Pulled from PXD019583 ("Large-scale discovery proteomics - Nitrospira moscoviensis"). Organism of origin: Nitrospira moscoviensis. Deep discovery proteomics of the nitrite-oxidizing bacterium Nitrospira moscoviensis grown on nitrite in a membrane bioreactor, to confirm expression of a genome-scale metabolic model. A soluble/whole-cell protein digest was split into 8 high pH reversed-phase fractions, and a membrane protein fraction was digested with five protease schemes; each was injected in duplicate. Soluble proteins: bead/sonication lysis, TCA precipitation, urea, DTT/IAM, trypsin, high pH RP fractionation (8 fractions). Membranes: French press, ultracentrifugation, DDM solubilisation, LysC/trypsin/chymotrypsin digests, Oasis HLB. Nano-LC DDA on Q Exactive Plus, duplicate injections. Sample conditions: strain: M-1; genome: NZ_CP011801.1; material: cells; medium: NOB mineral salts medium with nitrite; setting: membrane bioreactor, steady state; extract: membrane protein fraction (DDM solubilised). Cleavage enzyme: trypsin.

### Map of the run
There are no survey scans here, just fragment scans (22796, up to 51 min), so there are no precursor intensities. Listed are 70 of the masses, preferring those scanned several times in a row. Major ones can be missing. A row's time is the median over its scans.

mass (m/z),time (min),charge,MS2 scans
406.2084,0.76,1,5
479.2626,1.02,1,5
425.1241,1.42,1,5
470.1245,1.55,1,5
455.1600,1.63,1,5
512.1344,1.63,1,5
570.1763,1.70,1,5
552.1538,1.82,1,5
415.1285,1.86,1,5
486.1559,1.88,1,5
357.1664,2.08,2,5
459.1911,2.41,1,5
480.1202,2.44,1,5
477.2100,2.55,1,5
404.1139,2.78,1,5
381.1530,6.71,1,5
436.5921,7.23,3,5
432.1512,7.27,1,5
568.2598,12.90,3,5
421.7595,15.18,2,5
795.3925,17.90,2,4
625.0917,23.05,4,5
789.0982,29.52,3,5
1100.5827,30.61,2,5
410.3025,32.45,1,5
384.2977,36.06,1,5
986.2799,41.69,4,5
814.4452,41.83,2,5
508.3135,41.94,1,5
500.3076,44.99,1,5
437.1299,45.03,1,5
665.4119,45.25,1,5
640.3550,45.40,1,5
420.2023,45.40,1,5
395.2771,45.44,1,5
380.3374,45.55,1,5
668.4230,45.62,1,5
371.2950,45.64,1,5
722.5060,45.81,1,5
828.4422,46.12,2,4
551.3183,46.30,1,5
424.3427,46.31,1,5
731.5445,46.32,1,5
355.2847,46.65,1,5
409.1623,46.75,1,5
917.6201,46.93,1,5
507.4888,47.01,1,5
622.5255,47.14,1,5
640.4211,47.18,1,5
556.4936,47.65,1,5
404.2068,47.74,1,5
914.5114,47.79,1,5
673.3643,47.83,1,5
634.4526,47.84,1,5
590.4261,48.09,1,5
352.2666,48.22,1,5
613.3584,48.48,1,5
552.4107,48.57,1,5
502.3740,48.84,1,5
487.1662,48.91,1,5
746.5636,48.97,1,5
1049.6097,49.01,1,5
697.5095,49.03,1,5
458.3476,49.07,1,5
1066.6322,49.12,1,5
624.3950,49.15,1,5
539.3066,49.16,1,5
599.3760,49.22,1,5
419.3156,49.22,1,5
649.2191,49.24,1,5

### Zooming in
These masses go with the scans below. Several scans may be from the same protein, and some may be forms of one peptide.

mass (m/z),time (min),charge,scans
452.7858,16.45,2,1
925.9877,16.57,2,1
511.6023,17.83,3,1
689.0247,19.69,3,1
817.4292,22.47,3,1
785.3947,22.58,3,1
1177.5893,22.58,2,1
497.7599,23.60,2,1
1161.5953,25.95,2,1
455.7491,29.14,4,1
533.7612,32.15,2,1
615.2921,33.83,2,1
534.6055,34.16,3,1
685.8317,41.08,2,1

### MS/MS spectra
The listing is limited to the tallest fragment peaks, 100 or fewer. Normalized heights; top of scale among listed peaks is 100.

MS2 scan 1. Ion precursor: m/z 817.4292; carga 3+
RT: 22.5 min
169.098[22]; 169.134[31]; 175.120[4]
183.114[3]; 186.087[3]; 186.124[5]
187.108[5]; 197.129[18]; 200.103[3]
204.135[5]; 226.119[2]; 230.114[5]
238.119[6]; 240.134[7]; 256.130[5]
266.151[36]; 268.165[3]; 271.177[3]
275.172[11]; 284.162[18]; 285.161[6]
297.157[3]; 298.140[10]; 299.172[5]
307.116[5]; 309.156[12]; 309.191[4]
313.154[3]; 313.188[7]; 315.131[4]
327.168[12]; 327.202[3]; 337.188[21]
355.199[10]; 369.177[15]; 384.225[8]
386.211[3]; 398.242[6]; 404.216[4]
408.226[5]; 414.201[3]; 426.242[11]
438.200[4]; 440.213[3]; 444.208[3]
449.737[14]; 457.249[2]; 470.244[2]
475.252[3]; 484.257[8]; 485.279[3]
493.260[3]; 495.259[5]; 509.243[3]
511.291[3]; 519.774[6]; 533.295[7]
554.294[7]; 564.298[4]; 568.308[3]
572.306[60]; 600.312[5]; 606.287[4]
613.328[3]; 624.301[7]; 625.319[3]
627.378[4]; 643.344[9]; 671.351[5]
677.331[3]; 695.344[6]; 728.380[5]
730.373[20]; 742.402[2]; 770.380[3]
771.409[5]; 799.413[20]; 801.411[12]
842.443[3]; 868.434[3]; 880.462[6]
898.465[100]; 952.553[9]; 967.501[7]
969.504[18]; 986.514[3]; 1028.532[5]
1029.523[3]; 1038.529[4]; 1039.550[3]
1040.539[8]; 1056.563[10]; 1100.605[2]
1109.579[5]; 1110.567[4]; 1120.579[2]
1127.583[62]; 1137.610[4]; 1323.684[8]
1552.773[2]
Possible identities:
1. KAWVDAGAVSAAPVSAAPASAPAEAGK (95%)
2. KAWVDAGAVSAAPSVAAPASAPAEAGK (5%)
The order of two neighbouring residues is in doubt.
What each peak is (top candidate): y_2 204.14, y_3 275.17, y_4 404.22, y_5 475.25, y_6 572.31, y_7 643.34, y_8 730.37, y_9 801.41, y_11 969.50, y_12 1040.54, b_4 485.28, b_5 600.31, b_6 671.35, b_7 728.38, b_8 799.41, b_9 898.47, b_9²⁺ 449.74, b_10²⁺ 493.26, b_11 1056.56, b_12 1127.58, b_12²⁺ 564.30, y_2-H2O 186.12, y_2-NH3 187.11, y_5-H2O 457.25, y_6-H2O 554.29, b_2-NH3 183.11, b_9-H2O 880.46, b_10-H2O 967.50, b_10-H2O²⁺ 484.26, b_11-H2O 1038.53, b_11-H2O²⁺ 519.77, b_12-H2O 1109.58, b_12-NH3 1110.57, int(AP) 169.10, int(PV-CO) 169.13, int(PV) 197.13, int(AGA) 200.10, int(SAA) 230.11, int(PAS-H2O) 238.12, int(AAP) 240.13, int(PAS) 256.13, int(PVS-H2O) 266.15, int(APV) 268.17, int(PVS) 284.16, int(PAE) 298.14, int(AGAV) 299.17, int(DAGA) 315.13, int(SAAP) 327.17, int(APVS) 355.20, int(APAE) 369.18, int(PASAPA) 495.26

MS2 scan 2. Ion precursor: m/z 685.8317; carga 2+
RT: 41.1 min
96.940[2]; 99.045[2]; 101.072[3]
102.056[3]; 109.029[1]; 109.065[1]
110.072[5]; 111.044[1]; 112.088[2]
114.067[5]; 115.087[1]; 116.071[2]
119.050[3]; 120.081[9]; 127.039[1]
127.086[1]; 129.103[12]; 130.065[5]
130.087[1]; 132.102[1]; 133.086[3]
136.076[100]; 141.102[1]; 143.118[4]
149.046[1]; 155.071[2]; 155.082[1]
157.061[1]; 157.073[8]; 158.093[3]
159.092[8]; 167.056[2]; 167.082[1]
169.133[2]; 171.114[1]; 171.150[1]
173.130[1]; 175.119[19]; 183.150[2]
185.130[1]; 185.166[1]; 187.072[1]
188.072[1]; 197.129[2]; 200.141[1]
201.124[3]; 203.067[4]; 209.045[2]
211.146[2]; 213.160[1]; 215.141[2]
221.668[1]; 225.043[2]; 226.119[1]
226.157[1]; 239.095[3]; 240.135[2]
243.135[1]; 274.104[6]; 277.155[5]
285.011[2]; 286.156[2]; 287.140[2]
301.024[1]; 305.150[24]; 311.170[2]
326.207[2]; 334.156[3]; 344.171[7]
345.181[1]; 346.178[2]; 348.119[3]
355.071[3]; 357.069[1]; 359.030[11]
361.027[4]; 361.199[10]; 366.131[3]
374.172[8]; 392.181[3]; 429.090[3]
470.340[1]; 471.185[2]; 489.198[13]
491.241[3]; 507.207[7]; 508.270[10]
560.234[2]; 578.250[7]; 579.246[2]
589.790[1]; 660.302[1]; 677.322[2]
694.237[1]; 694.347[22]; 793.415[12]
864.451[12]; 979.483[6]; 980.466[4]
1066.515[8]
Possible identities:
1. [Formyl]-LYSDAVWFWR (85%)
What each peak is: y_1 175.12, y_2 361.20, y_3 508.27, y_4 694.35, y_5 793.42, y_6 864.45, y_7 979.48, y_8 1066.52, b_2 305.15, b_3 392.18, b_4 507.21, b_5 578.25, b_6 677.32, y_1-NH3 158.09, y_2-NH3 344.17, y_3-NH3 491.24, b_2-H2O 287.14, b_3-H2O 374.17, b_4-H2O 489.20, b_5-H2O 560.23, a_2 277.16, int(AV-CO) 143.12, int(AV) 171.11, int(DA) 187.07, int(SD) 203.07, int(SDA) 274.10, int(VW) 286.16, int(WF) 334.16, int(YSD-H2O) 348.12, int(YSD) 366.13, immonium R-NH3 112.09, immonium F 120.08, immonium Y 136.08, immonium W 159.09

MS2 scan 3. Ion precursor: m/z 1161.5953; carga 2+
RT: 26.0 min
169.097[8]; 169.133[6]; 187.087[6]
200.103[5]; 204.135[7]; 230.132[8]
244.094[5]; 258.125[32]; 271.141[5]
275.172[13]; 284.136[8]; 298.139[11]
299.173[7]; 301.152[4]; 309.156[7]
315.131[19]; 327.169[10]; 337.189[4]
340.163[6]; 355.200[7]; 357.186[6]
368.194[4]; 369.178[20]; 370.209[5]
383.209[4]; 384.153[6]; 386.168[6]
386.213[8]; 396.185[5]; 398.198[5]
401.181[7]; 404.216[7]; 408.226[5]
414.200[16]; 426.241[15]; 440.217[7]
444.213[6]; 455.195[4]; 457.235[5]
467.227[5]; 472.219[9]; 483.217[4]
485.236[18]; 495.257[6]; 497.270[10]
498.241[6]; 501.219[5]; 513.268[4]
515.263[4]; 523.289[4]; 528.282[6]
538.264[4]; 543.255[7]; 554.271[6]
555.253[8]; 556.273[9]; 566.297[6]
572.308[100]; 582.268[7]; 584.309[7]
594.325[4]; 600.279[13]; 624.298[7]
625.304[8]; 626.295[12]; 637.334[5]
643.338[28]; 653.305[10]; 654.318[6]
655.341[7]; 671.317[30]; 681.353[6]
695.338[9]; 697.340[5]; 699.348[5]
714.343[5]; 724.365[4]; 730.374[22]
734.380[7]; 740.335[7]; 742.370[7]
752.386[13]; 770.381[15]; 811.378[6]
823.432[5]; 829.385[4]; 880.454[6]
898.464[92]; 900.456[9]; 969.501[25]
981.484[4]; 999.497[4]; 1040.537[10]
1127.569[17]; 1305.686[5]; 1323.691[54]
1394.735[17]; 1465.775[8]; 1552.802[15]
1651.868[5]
Compared with scan 1, the neutral mass is about 128.09 Da lighter. Shared peaks include scan 1's y_2, y_3, y_4, y_6, y_7, y_8, y_11 and y_12. Moved by the same mass: that scan's b_5 to 472.22 (b_4 here), b_6 to 543.26 (b_5 here), b_7 to 600.28 (b_6 here), b_8 to 671.32 (b_7 here), b_9 to 770.38 (b_8 here).
Possible identities:
1. AWVDAGAVSAAPVSAAPASAPAEAGK (99%)
What each peak is: y_2 204.14, y_3 275.17, y_4 404.22, y_6 572.31, y_7 643.34, y_8 730.37, y_10 898.46, y_11 969.50, y_12 1040.54, y_13 1127.57, y_15 1323.69, y_16 1394.74, y_17 1465.78, y_18 1552.80, y_19 1651.87, b_2 258.13, b_4 472.22, b_5 543.26, b_6 600.28, b_7 671.32, b_8 770.38, b_11 999.50, y_5-H2O 457.24, y_10-H2O 880.45, y_15-H2O 1305.69, b_6-H2O 582.27, b_7-H2O 653.31, b_11-H2O 981.48, a_2 230.13, a_5 515.26, int(AP) 169.10, int(AGA) 200.10, int(DAG) 244.09, int(PAE) 298.14, int(AGAV) 299.17, int(DAGA) 315.13, int(SAAP) 327.17, int(APVS) 355.20, int(APAE) 369.18, int(WVD) 401.18, int(PASAPA) 495.26, int(PVSAAP) 523.29

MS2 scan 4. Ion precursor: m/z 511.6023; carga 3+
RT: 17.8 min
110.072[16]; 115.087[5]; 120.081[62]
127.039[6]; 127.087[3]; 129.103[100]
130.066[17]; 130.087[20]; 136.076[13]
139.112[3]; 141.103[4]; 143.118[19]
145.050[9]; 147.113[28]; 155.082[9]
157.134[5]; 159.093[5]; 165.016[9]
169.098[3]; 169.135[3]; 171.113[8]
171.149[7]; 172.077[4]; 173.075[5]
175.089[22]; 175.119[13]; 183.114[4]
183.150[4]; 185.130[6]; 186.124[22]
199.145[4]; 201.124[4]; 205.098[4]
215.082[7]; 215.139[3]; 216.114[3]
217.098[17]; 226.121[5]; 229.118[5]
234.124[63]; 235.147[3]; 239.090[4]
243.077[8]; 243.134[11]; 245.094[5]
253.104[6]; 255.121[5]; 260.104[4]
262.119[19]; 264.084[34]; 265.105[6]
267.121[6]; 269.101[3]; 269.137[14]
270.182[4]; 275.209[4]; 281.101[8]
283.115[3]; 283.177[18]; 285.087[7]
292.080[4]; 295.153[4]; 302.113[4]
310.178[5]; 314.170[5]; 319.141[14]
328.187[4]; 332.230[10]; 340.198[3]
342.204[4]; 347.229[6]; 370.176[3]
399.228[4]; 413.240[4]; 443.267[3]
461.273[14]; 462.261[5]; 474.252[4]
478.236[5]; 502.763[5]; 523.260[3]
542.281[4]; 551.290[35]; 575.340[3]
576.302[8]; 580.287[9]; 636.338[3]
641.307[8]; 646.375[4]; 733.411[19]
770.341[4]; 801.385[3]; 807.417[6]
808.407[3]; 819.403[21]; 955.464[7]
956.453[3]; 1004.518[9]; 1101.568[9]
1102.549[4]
Possible identities:
1. NFGLPGKGWDEGKK (99%)
What each peak is: y_1 147.11, y_2 275.21, y_3 332.23, y_4 461.27, y_5 576.30, y_7 819.40, y_8²⁺ 474.25, y_9 1004.52, y_9²⁺ 502.76, y_10 1101.57, y_10²⁺ 551.29, y_12²⁺ 636.34, b_2 262.12, b_3 319.14, y_1-H2O 129.10, y_1-NH3 130.09, y_4-H2O 443.27, y_7-H2O 801.39, y_10-H2O²⁺ 542.28, b_2-NH3 245.09, b_3-NH3 302.11, a_2 234.12, int(PGK) 283.18, int(PGKG) 340.20, int(PGKGWD) 641.31, immonium F 120.08, immonium W 159.09

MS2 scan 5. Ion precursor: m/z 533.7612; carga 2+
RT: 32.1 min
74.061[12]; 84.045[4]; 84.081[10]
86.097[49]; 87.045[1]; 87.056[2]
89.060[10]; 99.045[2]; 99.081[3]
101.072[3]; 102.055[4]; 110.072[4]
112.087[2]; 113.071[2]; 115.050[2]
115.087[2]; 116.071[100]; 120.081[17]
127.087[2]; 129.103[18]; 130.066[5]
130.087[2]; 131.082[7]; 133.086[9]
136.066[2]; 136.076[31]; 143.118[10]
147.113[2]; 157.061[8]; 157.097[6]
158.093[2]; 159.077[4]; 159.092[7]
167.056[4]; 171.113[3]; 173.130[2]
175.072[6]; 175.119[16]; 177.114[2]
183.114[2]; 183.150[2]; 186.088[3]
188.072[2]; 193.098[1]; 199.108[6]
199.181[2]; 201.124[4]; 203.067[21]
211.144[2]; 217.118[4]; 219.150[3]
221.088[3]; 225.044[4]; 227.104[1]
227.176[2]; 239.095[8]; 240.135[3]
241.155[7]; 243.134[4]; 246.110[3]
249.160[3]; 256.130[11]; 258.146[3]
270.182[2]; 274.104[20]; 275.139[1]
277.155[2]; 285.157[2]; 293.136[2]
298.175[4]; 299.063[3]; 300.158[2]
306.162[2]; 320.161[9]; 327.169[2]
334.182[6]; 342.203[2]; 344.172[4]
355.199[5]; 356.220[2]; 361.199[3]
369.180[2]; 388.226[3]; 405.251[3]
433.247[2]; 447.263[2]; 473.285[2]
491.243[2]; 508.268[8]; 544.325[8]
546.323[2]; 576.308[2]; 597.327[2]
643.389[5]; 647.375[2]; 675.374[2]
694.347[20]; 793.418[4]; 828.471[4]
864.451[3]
Relative to scan 2, this peptide measures about 304.14 Da lighter. Recurring here: scan 2's y_1, y_2, y_3, y_4, y_5 and y_6. Shifted by that mass: that scan's b_4 to 203.07 (b_2 here), b_5 to 274.10 (b_3 here).
Possible identities:
1. SDAVWFWR (99%)
What each peak is: y_1 175.12, y_2 361.20, y_3 508.27, y_4 694.35, y_5 793.42, y_6 864.45, b_2 203.07, b_3 274.10, y_1-NH3 158.09, y_2-NH3 344.17, y_3-NH3 491.24, a_2 175.07, a_3 246.11, immonium R-NH3 112.09, immonium F 120.08, immonium W 159.09

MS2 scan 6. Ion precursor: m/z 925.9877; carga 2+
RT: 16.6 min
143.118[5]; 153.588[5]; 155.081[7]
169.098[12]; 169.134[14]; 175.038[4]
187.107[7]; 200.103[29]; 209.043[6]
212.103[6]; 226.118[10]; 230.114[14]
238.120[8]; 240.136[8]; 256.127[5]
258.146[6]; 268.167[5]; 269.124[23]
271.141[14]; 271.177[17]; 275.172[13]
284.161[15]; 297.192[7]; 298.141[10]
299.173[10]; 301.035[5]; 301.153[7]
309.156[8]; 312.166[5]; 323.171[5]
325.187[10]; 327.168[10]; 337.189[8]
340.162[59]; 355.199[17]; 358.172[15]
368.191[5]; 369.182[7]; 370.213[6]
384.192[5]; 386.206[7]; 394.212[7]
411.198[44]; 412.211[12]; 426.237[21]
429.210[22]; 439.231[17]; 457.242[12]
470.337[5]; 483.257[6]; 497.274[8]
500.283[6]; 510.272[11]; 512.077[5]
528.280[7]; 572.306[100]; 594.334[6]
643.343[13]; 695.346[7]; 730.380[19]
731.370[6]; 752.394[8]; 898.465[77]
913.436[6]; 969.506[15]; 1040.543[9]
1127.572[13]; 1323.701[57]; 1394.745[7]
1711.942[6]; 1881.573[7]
Against scan 3, the neutral mass is about 471.22 Da lighter. Shared peaks include scan 3's y_7, y_8, y_10, y_11, y_12, y_13, y_15 and y_16. Shifted by that mass: scan 3's b_7 to 200.10 (b_3 here), b_8 to 299.17 (b_4 here), b_11 to 528.28 (b_7 here).
Possible identities:
1. AGAVSAAPVSAAPASAPAEAGK (99%)
What each peak is: y_3 275.17, y_6 572.31, y_7 643.34, y_8 730.38, y_10 898.47, y_11 969.51, y_12 1040.54, y_13 1127.57, y_15 1323.70, y_16 1394.75, b_3 200.10, b_4 299.17, b_5 386.21, b_6 457.24, b_7 528.28, y_2-NH3 187.11, y_3-NH3 258.15, b_5-H2O 368.19, b_6-H2O 439.23, b_7-H2O 510.27, a_4 271.18, a_7 500.28, int(AP) 169.10, int(SAA-H2O) 212.10, int(SAA) 230.11, int(AAP) 240.14, int(APV) 268.17, int(PVS) 284.16, int(PAE) 298.14, int(SAAP) 327.17, int(APVS) 355.20, int(APAE) 369.18, int(PVSAA) 426.24

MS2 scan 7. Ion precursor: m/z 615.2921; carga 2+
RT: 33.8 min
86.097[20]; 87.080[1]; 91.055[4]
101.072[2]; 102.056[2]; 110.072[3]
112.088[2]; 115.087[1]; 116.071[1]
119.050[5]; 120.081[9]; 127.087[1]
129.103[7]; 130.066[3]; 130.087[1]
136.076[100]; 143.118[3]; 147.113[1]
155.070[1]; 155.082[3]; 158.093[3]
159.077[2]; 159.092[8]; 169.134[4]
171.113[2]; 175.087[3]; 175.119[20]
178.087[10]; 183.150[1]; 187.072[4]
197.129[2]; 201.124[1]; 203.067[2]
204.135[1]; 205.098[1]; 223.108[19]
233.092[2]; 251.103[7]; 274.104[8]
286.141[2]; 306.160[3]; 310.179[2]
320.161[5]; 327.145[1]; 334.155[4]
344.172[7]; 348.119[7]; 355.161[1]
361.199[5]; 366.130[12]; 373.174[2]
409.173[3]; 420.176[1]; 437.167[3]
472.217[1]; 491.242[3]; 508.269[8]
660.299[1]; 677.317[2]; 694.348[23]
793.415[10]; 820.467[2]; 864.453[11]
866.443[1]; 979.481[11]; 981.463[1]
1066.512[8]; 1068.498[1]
Compared with scan 5, this peptide measures about 163.06 Da heavier. The peaks in common include that scan's y_1, y_2, y_3, y_4, y_5 and y_6. Shifted by that mass: scan 5's b_2 to 366.13 (b_3 here), b_3 to 437.17 (b_4 here).
Possible identities:
1. YSDAVWFWR (99%)
What each peak is: y_1 175.12, y_2 361.20, y_3 508.27, y_4 694.35, y_5 793.42, y_6 864.45, y_7 979.48, y_8 1066.51, b_2 251.10, b_3 366.13, b_4 437.17, y_1-NH3 158.09, y_2-NH3 344.17, y_3-NH3 491.24, y_4-NH3 677.32, b_2-H2O 233.09, b_3-H2O 348.12, a_2 223.11, a_4 409.17, int(AV-CO) 143.12, int(DA-CO) 159.08, int(AV) 171.11, int(DA) 187.07, int(SD) 203.07, int(SDA) 274.10, int(DAV) 286.14, int(WF-CO) 306.16, int(WF) 334.16, int(SDAV) 373.17, int(DAVW) 472.22, immonium R-NH3 112.09, immonium F 120.08, immonium Y 136.08, immonium W 159.09

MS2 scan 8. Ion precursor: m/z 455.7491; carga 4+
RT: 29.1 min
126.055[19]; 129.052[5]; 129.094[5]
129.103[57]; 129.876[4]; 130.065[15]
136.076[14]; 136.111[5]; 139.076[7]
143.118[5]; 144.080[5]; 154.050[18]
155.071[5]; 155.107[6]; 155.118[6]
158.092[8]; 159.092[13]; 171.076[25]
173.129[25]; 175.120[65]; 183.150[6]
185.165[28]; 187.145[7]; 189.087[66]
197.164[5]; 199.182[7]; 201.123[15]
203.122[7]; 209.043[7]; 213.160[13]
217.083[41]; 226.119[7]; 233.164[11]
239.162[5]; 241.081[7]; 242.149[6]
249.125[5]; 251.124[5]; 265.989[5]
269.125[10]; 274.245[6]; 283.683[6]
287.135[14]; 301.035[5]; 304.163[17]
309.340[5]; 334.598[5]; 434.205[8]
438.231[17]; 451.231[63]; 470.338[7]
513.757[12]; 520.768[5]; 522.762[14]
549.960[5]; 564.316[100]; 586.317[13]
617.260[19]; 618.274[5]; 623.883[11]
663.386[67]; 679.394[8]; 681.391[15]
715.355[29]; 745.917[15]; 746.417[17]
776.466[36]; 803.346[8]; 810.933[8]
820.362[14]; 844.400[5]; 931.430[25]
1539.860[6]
Possible identities:
1. LSEEDRWKLVLFER (99%)
What each peak is: y_1 175.12, y_2 304.16, y_3 451.23, y_3²⁺ 226.12, y_4 564.32, y_5 663.39, y_6 776.47, y_9²⁺ 623.88, y_10²⁺ 681.39, y_11²⁺ 745.92, b_2 201.12, b_8²⁺ 522.76, y_1-NH3 158.09, y_2-NH3 287.14, y_3-NH3 434.21, b_8-H2O²⁺ 513.76, a_2 173.13, int(LV-CO) 185.17, int(SE-CO) 189.09, int(LV) 213.16, int(SE) 217.08, immonium W 159.09, y_11²⁺ M+1 746.42

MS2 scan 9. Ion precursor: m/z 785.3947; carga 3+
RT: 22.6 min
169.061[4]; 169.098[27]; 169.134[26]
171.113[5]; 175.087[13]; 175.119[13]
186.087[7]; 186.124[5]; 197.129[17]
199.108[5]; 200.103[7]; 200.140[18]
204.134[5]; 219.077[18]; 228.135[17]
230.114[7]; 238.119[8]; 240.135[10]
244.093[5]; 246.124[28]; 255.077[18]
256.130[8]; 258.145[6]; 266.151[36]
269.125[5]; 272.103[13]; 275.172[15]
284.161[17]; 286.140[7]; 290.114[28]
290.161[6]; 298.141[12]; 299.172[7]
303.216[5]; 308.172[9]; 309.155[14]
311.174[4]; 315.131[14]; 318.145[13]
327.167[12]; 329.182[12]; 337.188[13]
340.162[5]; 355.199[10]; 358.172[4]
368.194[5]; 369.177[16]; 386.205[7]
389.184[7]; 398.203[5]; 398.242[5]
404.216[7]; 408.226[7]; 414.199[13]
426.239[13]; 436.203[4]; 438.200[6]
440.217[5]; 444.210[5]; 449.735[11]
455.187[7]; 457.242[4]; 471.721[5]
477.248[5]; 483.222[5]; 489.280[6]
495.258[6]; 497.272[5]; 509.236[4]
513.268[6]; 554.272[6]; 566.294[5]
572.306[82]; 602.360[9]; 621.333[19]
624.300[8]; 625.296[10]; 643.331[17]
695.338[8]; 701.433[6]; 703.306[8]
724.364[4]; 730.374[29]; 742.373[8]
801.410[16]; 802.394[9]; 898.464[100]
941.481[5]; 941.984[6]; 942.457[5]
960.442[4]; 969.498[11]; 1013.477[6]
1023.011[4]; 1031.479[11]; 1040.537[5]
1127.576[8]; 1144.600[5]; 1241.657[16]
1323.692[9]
Compared with scan 3, the neutral mass is about 31.99 Da heavier. Shared peaks include that scan's y_4, y_6, y_8, y_10, y_11, y_12, y_13 and y_15. Moved by the same mass: that scan's b_2 to 290.11, b_7 to 703.31, b_11 to 1031.48.
Possible identities:
1. AW[Dioxidation]VDAGAVSAAPVSAAPASAPAEAGK (90%)
What each peak is: y_2 204.13, y_3 275.17, y_4 404.22, y_6 572.31, y_8 730.37, y_9 801.41, y_10 898.46, y_10²⁺ 449.74, y_11 969.50, y_12 1040.54, y_13 1127.58, y_15 1323.69, b_2 290.11, b_3 389.18, b_7 703.31, b_10 960.44, b_11 1031.48, y_2-H2O 186.12, y_3-NH3 258.15, y_4-H2O 386.21, y_5-H2O 457.24, b_2-H2O 272.10, b_11-H2O 1013.48, int(AGA) 200.10, int(GAV) 228.14, int(SAA) 230.11, int(PAS-H2O) 238.12, int(AAP) 240.14, int(DAG) 244.09, int(PAS) 256.13, int(PVS-H2O) 266.15, int(PVS) 284.16, int(VDA) 286.14, int(PAE) 298.14, int(AGAV) 299.17, int(AAPA) 311.17, int(DAGA) 315.13, int(SAAP) 327.17, int(AVSA) 329.18, int(APVS) 355.20, int(APAE) 369.18, int(PASAPA) 495.26

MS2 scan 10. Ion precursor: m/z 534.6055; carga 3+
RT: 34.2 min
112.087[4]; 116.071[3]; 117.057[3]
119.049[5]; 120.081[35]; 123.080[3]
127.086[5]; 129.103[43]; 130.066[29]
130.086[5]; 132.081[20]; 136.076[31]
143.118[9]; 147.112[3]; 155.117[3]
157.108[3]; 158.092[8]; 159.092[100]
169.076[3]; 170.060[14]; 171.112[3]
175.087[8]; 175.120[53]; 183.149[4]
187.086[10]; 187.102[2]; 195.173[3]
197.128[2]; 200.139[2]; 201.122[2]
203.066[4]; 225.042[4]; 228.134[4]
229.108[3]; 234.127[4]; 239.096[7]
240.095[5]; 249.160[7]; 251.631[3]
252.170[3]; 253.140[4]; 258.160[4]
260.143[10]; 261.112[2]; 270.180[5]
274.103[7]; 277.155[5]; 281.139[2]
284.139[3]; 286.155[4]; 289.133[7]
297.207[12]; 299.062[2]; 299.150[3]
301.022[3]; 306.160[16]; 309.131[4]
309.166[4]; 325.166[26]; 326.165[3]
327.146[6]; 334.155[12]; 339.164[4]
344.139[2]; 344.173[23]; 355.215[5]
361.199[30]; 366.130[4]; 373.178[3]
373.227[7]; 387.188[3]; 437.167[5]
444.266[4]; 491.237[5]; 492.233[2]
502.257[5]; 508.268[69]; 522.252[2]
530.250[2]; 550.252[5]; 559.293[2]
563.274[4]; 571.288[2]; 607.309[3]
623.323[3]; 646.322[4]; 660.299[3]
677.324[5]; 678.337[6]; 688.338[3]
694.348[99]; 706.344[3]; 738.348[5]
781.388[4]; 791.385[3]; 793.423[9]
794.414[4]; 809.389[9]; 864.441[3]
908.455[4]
Compared with scan 7, this peptide measures about 372.23 Da heavier. Recurring here: scan 7's y_1, y_2, y_3, y_4 and y_5. Shifted by that mass: that scan's b_2 to 623.32 (b_5 here), b_3 to 738.35 (b_6 here), b_4 to 809.39 (b_7 here).
Possible identities:
1. MKLYSDAVWFWR (99%)
What each peak is: y_1 175.12, y_2 361.20, y_3 508.27, y_4 694.35, y_5 793.42, b_2 260.14, b_3 373.23, b_5 623.32, b_6 738.35, b_7 809.39, b_8 908.46, y_1-H2O 157.11, y_1-NH3 158.09, y_2-NH3 344.17, y_3-NH3 491.24, y_4-NH3 677.32, y_4-NH3²⁺ 339.16, b_3-H2O 355.22, b_7-H2O 791.39, a_7 781.39, int(AV-CO) 143.12, int(AV) 171.11, int(SD) 203.07, int(LY-CO) 249.16, int(VW-CO) 258.16, int(SDA) 274.10, int(LY) 277.16, int(VW) 286.16, int(WF-CO) 306.16, int(WF) 334.16, int(YSD) 366.13, int(YSDA) 437.17, immonium R-NH3 112.09, immonium F 120.08, immonium Y 136.08, immonium W 159.09

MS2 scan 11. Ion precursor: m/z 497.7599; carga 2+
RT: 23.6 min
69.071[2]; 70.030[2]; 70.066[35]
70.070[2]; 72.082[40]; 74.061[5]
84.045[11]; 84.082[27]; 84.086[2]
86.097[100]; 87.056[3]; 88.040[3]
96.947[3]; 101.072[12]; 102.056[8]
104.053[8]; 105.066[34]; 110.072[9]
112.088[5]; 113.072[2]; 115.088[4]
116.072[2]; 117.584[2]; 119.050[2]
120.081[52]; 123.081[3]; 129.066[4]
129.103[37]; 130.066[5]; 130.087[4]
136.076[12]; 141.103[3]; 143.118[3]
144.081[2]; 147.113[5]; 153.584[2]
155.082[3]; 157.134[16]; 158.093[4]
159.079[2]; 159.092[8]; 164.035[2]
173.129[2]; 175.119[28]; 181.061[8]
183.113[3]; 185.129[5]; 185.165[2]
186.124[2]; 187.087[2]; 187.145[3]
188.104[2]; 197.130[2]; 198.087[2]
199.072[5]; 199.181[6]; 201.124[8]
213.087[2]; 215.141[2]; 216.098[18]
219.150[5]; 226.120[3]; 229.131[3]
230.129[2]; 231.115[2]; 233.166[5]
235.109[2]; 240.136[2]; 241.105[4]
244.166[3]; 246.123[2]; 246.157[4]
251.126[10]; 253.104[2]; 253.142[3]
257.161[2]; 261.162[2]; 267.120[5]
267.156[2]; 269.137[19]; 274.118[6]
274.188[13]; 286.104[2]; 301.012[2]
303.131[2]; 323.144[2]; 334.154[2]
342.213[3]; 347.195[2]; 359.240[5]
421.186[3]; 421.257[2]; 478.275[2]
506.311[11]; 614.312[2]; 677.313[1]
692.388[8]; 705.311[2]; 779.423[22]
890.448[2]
Possible identities:
1. SQSWFLAR (99%)
What each peak is: y_1 175.12, y_2 246.16, y_3 359.24, y_4 506.31, y_5 692.39, y_6 779.42, b_2 216.10, b_3 303.13, y_1-NH3 158.09, y_2-NH3 229.13, y_3-NH3 342.21, y_7-NH3 890.45, b_2-H2O 198.09, b_2-NH3 199.07, b_3-NH3 286.10, a_2 188.10, int(SWF) 421.19, immonium Q-NH3 84.05, immonium L/I 86.10, immonium Q 101.07, immonium R-NH3 112.09, immonium F 120.08, immonium W 159.09

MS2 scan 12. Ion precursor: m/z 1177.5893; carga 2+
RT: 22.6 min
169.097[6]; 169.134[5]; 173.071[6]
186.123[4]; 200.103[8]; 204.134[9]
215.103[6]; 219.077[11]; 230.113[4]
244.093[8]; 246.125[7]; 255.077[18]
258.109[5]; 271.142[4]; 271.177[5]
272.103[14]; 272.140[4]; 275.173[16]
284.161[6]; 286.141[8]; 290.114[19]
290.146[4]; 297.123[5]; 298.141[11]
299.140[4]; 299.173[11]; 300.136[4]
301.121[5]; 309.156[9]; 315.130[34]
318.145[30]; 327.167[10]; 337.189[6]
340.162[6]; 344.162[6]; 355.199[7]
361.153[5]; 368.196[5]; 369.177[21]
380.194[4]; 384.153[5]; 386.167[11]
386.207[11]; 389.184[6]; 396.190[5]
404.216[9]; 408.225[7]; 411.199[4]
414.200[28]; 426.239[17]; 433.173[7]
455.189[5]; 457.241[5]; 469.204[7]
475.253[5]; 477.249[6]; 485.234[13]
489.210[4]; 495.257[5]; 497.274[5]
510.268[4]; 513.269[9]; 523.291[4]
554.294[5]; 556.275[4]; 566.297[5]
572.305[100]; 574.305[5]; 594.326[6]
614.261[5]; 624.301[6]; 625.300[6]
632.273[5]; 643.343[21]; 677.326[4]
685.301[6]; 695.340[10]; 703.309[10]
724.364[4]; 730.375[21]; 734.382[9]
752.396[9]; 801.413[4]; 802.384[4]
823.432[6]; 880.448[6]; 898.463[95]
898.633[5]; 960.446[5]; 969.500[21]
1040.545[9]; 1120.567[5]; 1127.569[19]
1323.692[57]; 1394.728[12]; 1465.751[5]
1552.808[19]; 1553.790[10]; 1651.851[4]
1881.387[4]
The same neutral mass as scan 9, at another charge and at about the same time. Recurring here: scan 9's y_6, y_8, y_9, y_10, y_11, y_12, y_13 and y_15.
Possible identities:
1. AW[Dioxidation]VDAGAVSAAPVSAAPASAPAEAGK (90%)
What each peak is: y_2 204.13, y_3 275.17, y_4 404.22, y_5 475.25, y_6 572.31, y_7 643.34, y_8 730.38, y_9 801.41, y_10 898.46, y_11 969.50, y_12 1040.55, y_13 1127.57, y_15 1323.69, y_16 1394.73, y_17 1465.75, y_18 1552.81, y_19 1651.85, b_2 290.11, b_3 389.18, b_6 632.27, b_7 703.31, b_8 802.38, b_10 960.45, b_17 1553.79, y_2-H2O 186.12, y_4-H2O 386.21, y_5-H2O 457.24, y_6-H2O 554.29, y_10-H2O 880.45, b_2-H2O 272.10, b_6-H2O 614.26, b_7-H2O 685.30, int(AP) 169.10, int(AGA) 200.10, int(VD) 215.10, int(SAA) 230.11, int(DAG) 244.09, int(EAG) 258.11, int(PVS) 284.16, int(VDA) 286.14, int(PAE) 298.14, int(AGAV) 299.17, int(DAGA) 315.13, int(W[Dioxidation]V) 318.15, int(SAAP) 327.17, int(APVS) 355.20, int(APAE) 369.18, int(PVSAA) 426.24, int(W[Dioxidation]VD) 433.17, int(PASAPA) 495.26, int(PVSAAP) 523.29

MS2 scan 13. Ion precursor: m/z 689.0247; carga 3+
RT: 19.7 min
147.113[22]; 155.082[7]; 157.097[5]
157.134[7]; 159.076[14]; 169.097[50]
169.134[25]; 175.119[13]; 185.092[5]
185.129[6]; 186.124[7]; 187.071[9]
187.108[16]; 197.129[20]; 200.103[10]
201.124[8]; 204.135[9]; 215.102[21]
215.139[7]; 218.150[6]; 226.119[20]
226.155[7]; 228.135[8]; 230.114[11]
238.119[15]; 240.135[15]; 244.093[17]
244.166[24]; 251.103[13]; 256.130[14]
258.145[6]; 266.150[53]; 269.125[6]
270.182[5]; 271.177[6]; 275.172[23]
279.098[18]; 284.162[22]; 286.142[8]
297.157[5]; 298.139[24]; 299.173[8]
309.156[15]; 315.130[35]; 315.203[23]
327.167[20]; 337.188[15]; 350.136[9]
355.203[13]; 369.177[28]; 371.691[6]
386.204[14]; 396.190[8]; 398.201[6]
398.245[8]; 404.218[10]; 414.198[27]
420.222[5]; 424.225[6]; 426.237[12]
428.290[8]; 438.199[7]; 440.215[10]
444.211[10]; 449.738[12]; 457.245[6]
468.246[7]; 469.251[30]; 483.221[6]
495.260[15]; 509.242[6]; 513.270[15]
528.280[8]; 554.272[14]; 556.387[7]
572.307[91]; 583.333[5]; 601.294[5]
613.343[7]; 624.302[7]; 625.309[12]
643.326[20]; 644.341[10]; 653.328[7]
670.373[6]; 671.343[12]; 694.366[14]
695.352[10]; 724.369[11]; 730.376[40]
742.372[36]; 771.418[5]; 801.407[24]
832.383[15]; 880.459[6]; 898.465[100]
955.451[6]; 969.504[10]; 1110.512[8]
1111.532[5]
Compared with scan 6, this peptide measures about 214.09 Da heavier. Recurring here: that scan's y_3, y_6, y_8, y_10 and y_11. Moved by the same mass: that scan's b_3 to 414.20 (b_5 here), b_4 to 513.27 (b_6 here), b_6 to 671.34 (b_8 here), b_7 to 742.37 (b_9 here).
Possible identities:
1. VDAGAVSAAPVSAAPASAPAEAGK (99%)
What each peak is: y_1 147.11, y_2 204.14, y_3 275.17, y_4 404.22, y_6 572.31, y_8 730.38, y_9 801.41, y_10 898.47, y_10²⁺ 449.74, y_11 969.50, b_2 215.10, b_3 286.14, b_5 414.20, b_6 513.27, b_8 671.34, b_9 742.37, y_2-H2O 186.12, y_4-H2O 386.20, y_5-H2O 457.25, y_10-H2O 880.46, b_5-H2O 396.19, b_6-H2O 495.26, b_8-H2O 653.33, b_9-H2O 724.37, a_2 187.11, a_3 258.15, int(AGA) 200.10, int(GAV) 228.14, int(SAA) 230.11, int(PAS-H2O) 238.12, int(AAP) 240.14, int(DAG) 244.09, int(PAS) 256.13, int(PVS-H2O) 266.15, int(PVS) 284.16, int(PAE) 298.14, int(AGAV) 299.17, int(DAGA) 315.13, int(SAAP) 327.17, int(APAE) 369.18, int(PVSAA) 426.24

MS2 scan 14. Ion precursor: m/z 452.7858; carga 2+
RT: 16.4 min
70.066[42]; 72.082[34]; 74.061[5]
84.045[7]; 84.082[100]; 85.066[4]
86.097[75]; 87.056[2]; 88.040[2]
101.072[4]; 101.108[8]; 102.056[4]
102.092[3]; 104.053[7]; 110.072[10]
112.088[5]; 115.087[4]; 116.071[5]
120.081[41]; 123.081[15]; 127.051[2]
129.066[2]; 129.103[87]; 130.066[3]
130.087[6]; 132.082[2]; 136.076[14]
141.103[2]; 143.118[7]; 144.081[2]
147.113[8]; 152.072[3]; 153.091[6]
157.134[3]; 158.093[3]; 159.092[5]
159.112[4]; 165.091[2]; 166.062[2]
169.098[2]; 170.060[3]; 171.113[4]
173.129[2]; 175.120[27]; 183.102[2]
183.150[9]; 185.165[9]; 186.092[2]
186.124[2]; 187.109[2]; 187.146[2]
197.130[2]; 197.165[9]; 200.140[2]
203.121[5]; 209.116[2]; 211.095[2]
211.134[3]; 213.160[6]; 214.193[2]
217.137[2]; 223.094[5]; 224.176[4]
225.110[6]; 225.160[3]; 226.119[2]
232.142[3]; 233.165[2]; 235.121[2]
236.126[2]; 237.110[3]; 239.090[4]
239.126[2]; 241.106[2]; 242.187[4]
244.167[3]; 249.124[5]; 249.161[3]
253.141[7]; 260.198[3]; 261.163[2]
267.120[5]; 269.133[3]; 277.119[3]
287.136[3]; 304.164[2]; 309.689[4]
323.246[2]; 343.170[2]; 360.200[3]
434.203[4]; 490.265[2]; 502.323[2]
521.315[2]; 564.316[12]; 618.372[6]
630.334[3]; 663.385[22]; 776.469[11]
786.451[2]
Compared with scan 8, the neutral mass is about 915.41 Da lighter. The peaks in common include that scan's y_1, y_2, y_4, y_5 and y_6.
Possible identities:
1. KLVLFER (98%)
What each peak is: y_1 175.12, y_2 304.16, y_4 564.32, y_5 663.39, y_6 776.47, b_2 242.19, y_1-NH3 158.09, y_2-NH3 287.14, y_3-NH3 434.20, b_2-H2O 224.18, b_2-NH3 225.16, b_3-H2O 323.25, a_1 101.11, a_2 214.19, immonium V 72.08, immonium E-H2O 84.05, immonium K-NH3 84.08, immonium L/I 86.10, immonium E 102.06, immonium R-NH3 112.09, immonium F 120.08

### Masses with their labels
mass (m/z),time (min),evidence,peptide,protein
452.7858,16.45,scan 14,KLVLFER,Putative Cytochrome c (A0A0K2G980)
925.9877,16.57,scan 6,AGAVSAAPVSAAPASAPAEAGK,Putative Cytochrome c (A0A0K2G980)
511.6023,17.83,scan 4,NFGLPGKGWDEGKK,Putative Cytochrome c (A0A0K2G980)
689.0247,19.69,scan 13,VDAGAVSAAPVSAAPASAPAEAGK,Putative Cytochrome c (A0A0K2G980)
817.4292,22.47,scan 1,KAWVDAGAVSAAPVSAAPASAPAEAGK,Putative Cytochrome c (A0A0K2G980)
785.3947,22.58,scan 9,AW[Dioxidation]VDAGAVSAAPVSAAPASAPAEAGK,Putative Cytochrome c (A0A0K2G980)
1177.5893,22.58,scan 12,AW[Dioxidation]VDAGAVSAAPVSAAPASAPAEAGK,Putative Cytochrome c (A0A0K2G980)
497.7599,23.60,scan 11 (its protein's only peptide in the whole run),SQSWFLAR,shc (rests on one peptide)
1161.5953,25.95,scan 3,AWVDAGAVSAAPVSAAPASAPAEAGK,Putative Cytochrome c (A0A0K2G980)
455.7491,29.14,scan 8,LSEEDRWKLVLFER,Putative Cytochrome c (A0A0K2G980)
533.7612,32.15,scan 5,SDAVWFWR,Putative Cytochrome c (A0A0K2G980)
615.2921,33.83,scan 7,YSDAVWFWR,Putative Cytochrome c (A0A0K2G980)
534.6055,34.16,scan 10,MKLYSDAVWFWR,Putative Cytochrome c (A0A0K2G980)
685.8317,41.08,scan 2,[Formyl]-LYSDAVWFWR,Putative Cytochrome c (A0A0K2G980)

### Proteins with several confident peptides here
- Scans 1, 2, 3, 4, 5, 6, 7, 8, 9, 10, 12, 13 and 14: 11 peptides of Putative Cytochrome c (NITMOv2_0731, A0A0K2G980). These scans cover residues 101-112 and 129-182 of its 182 residues.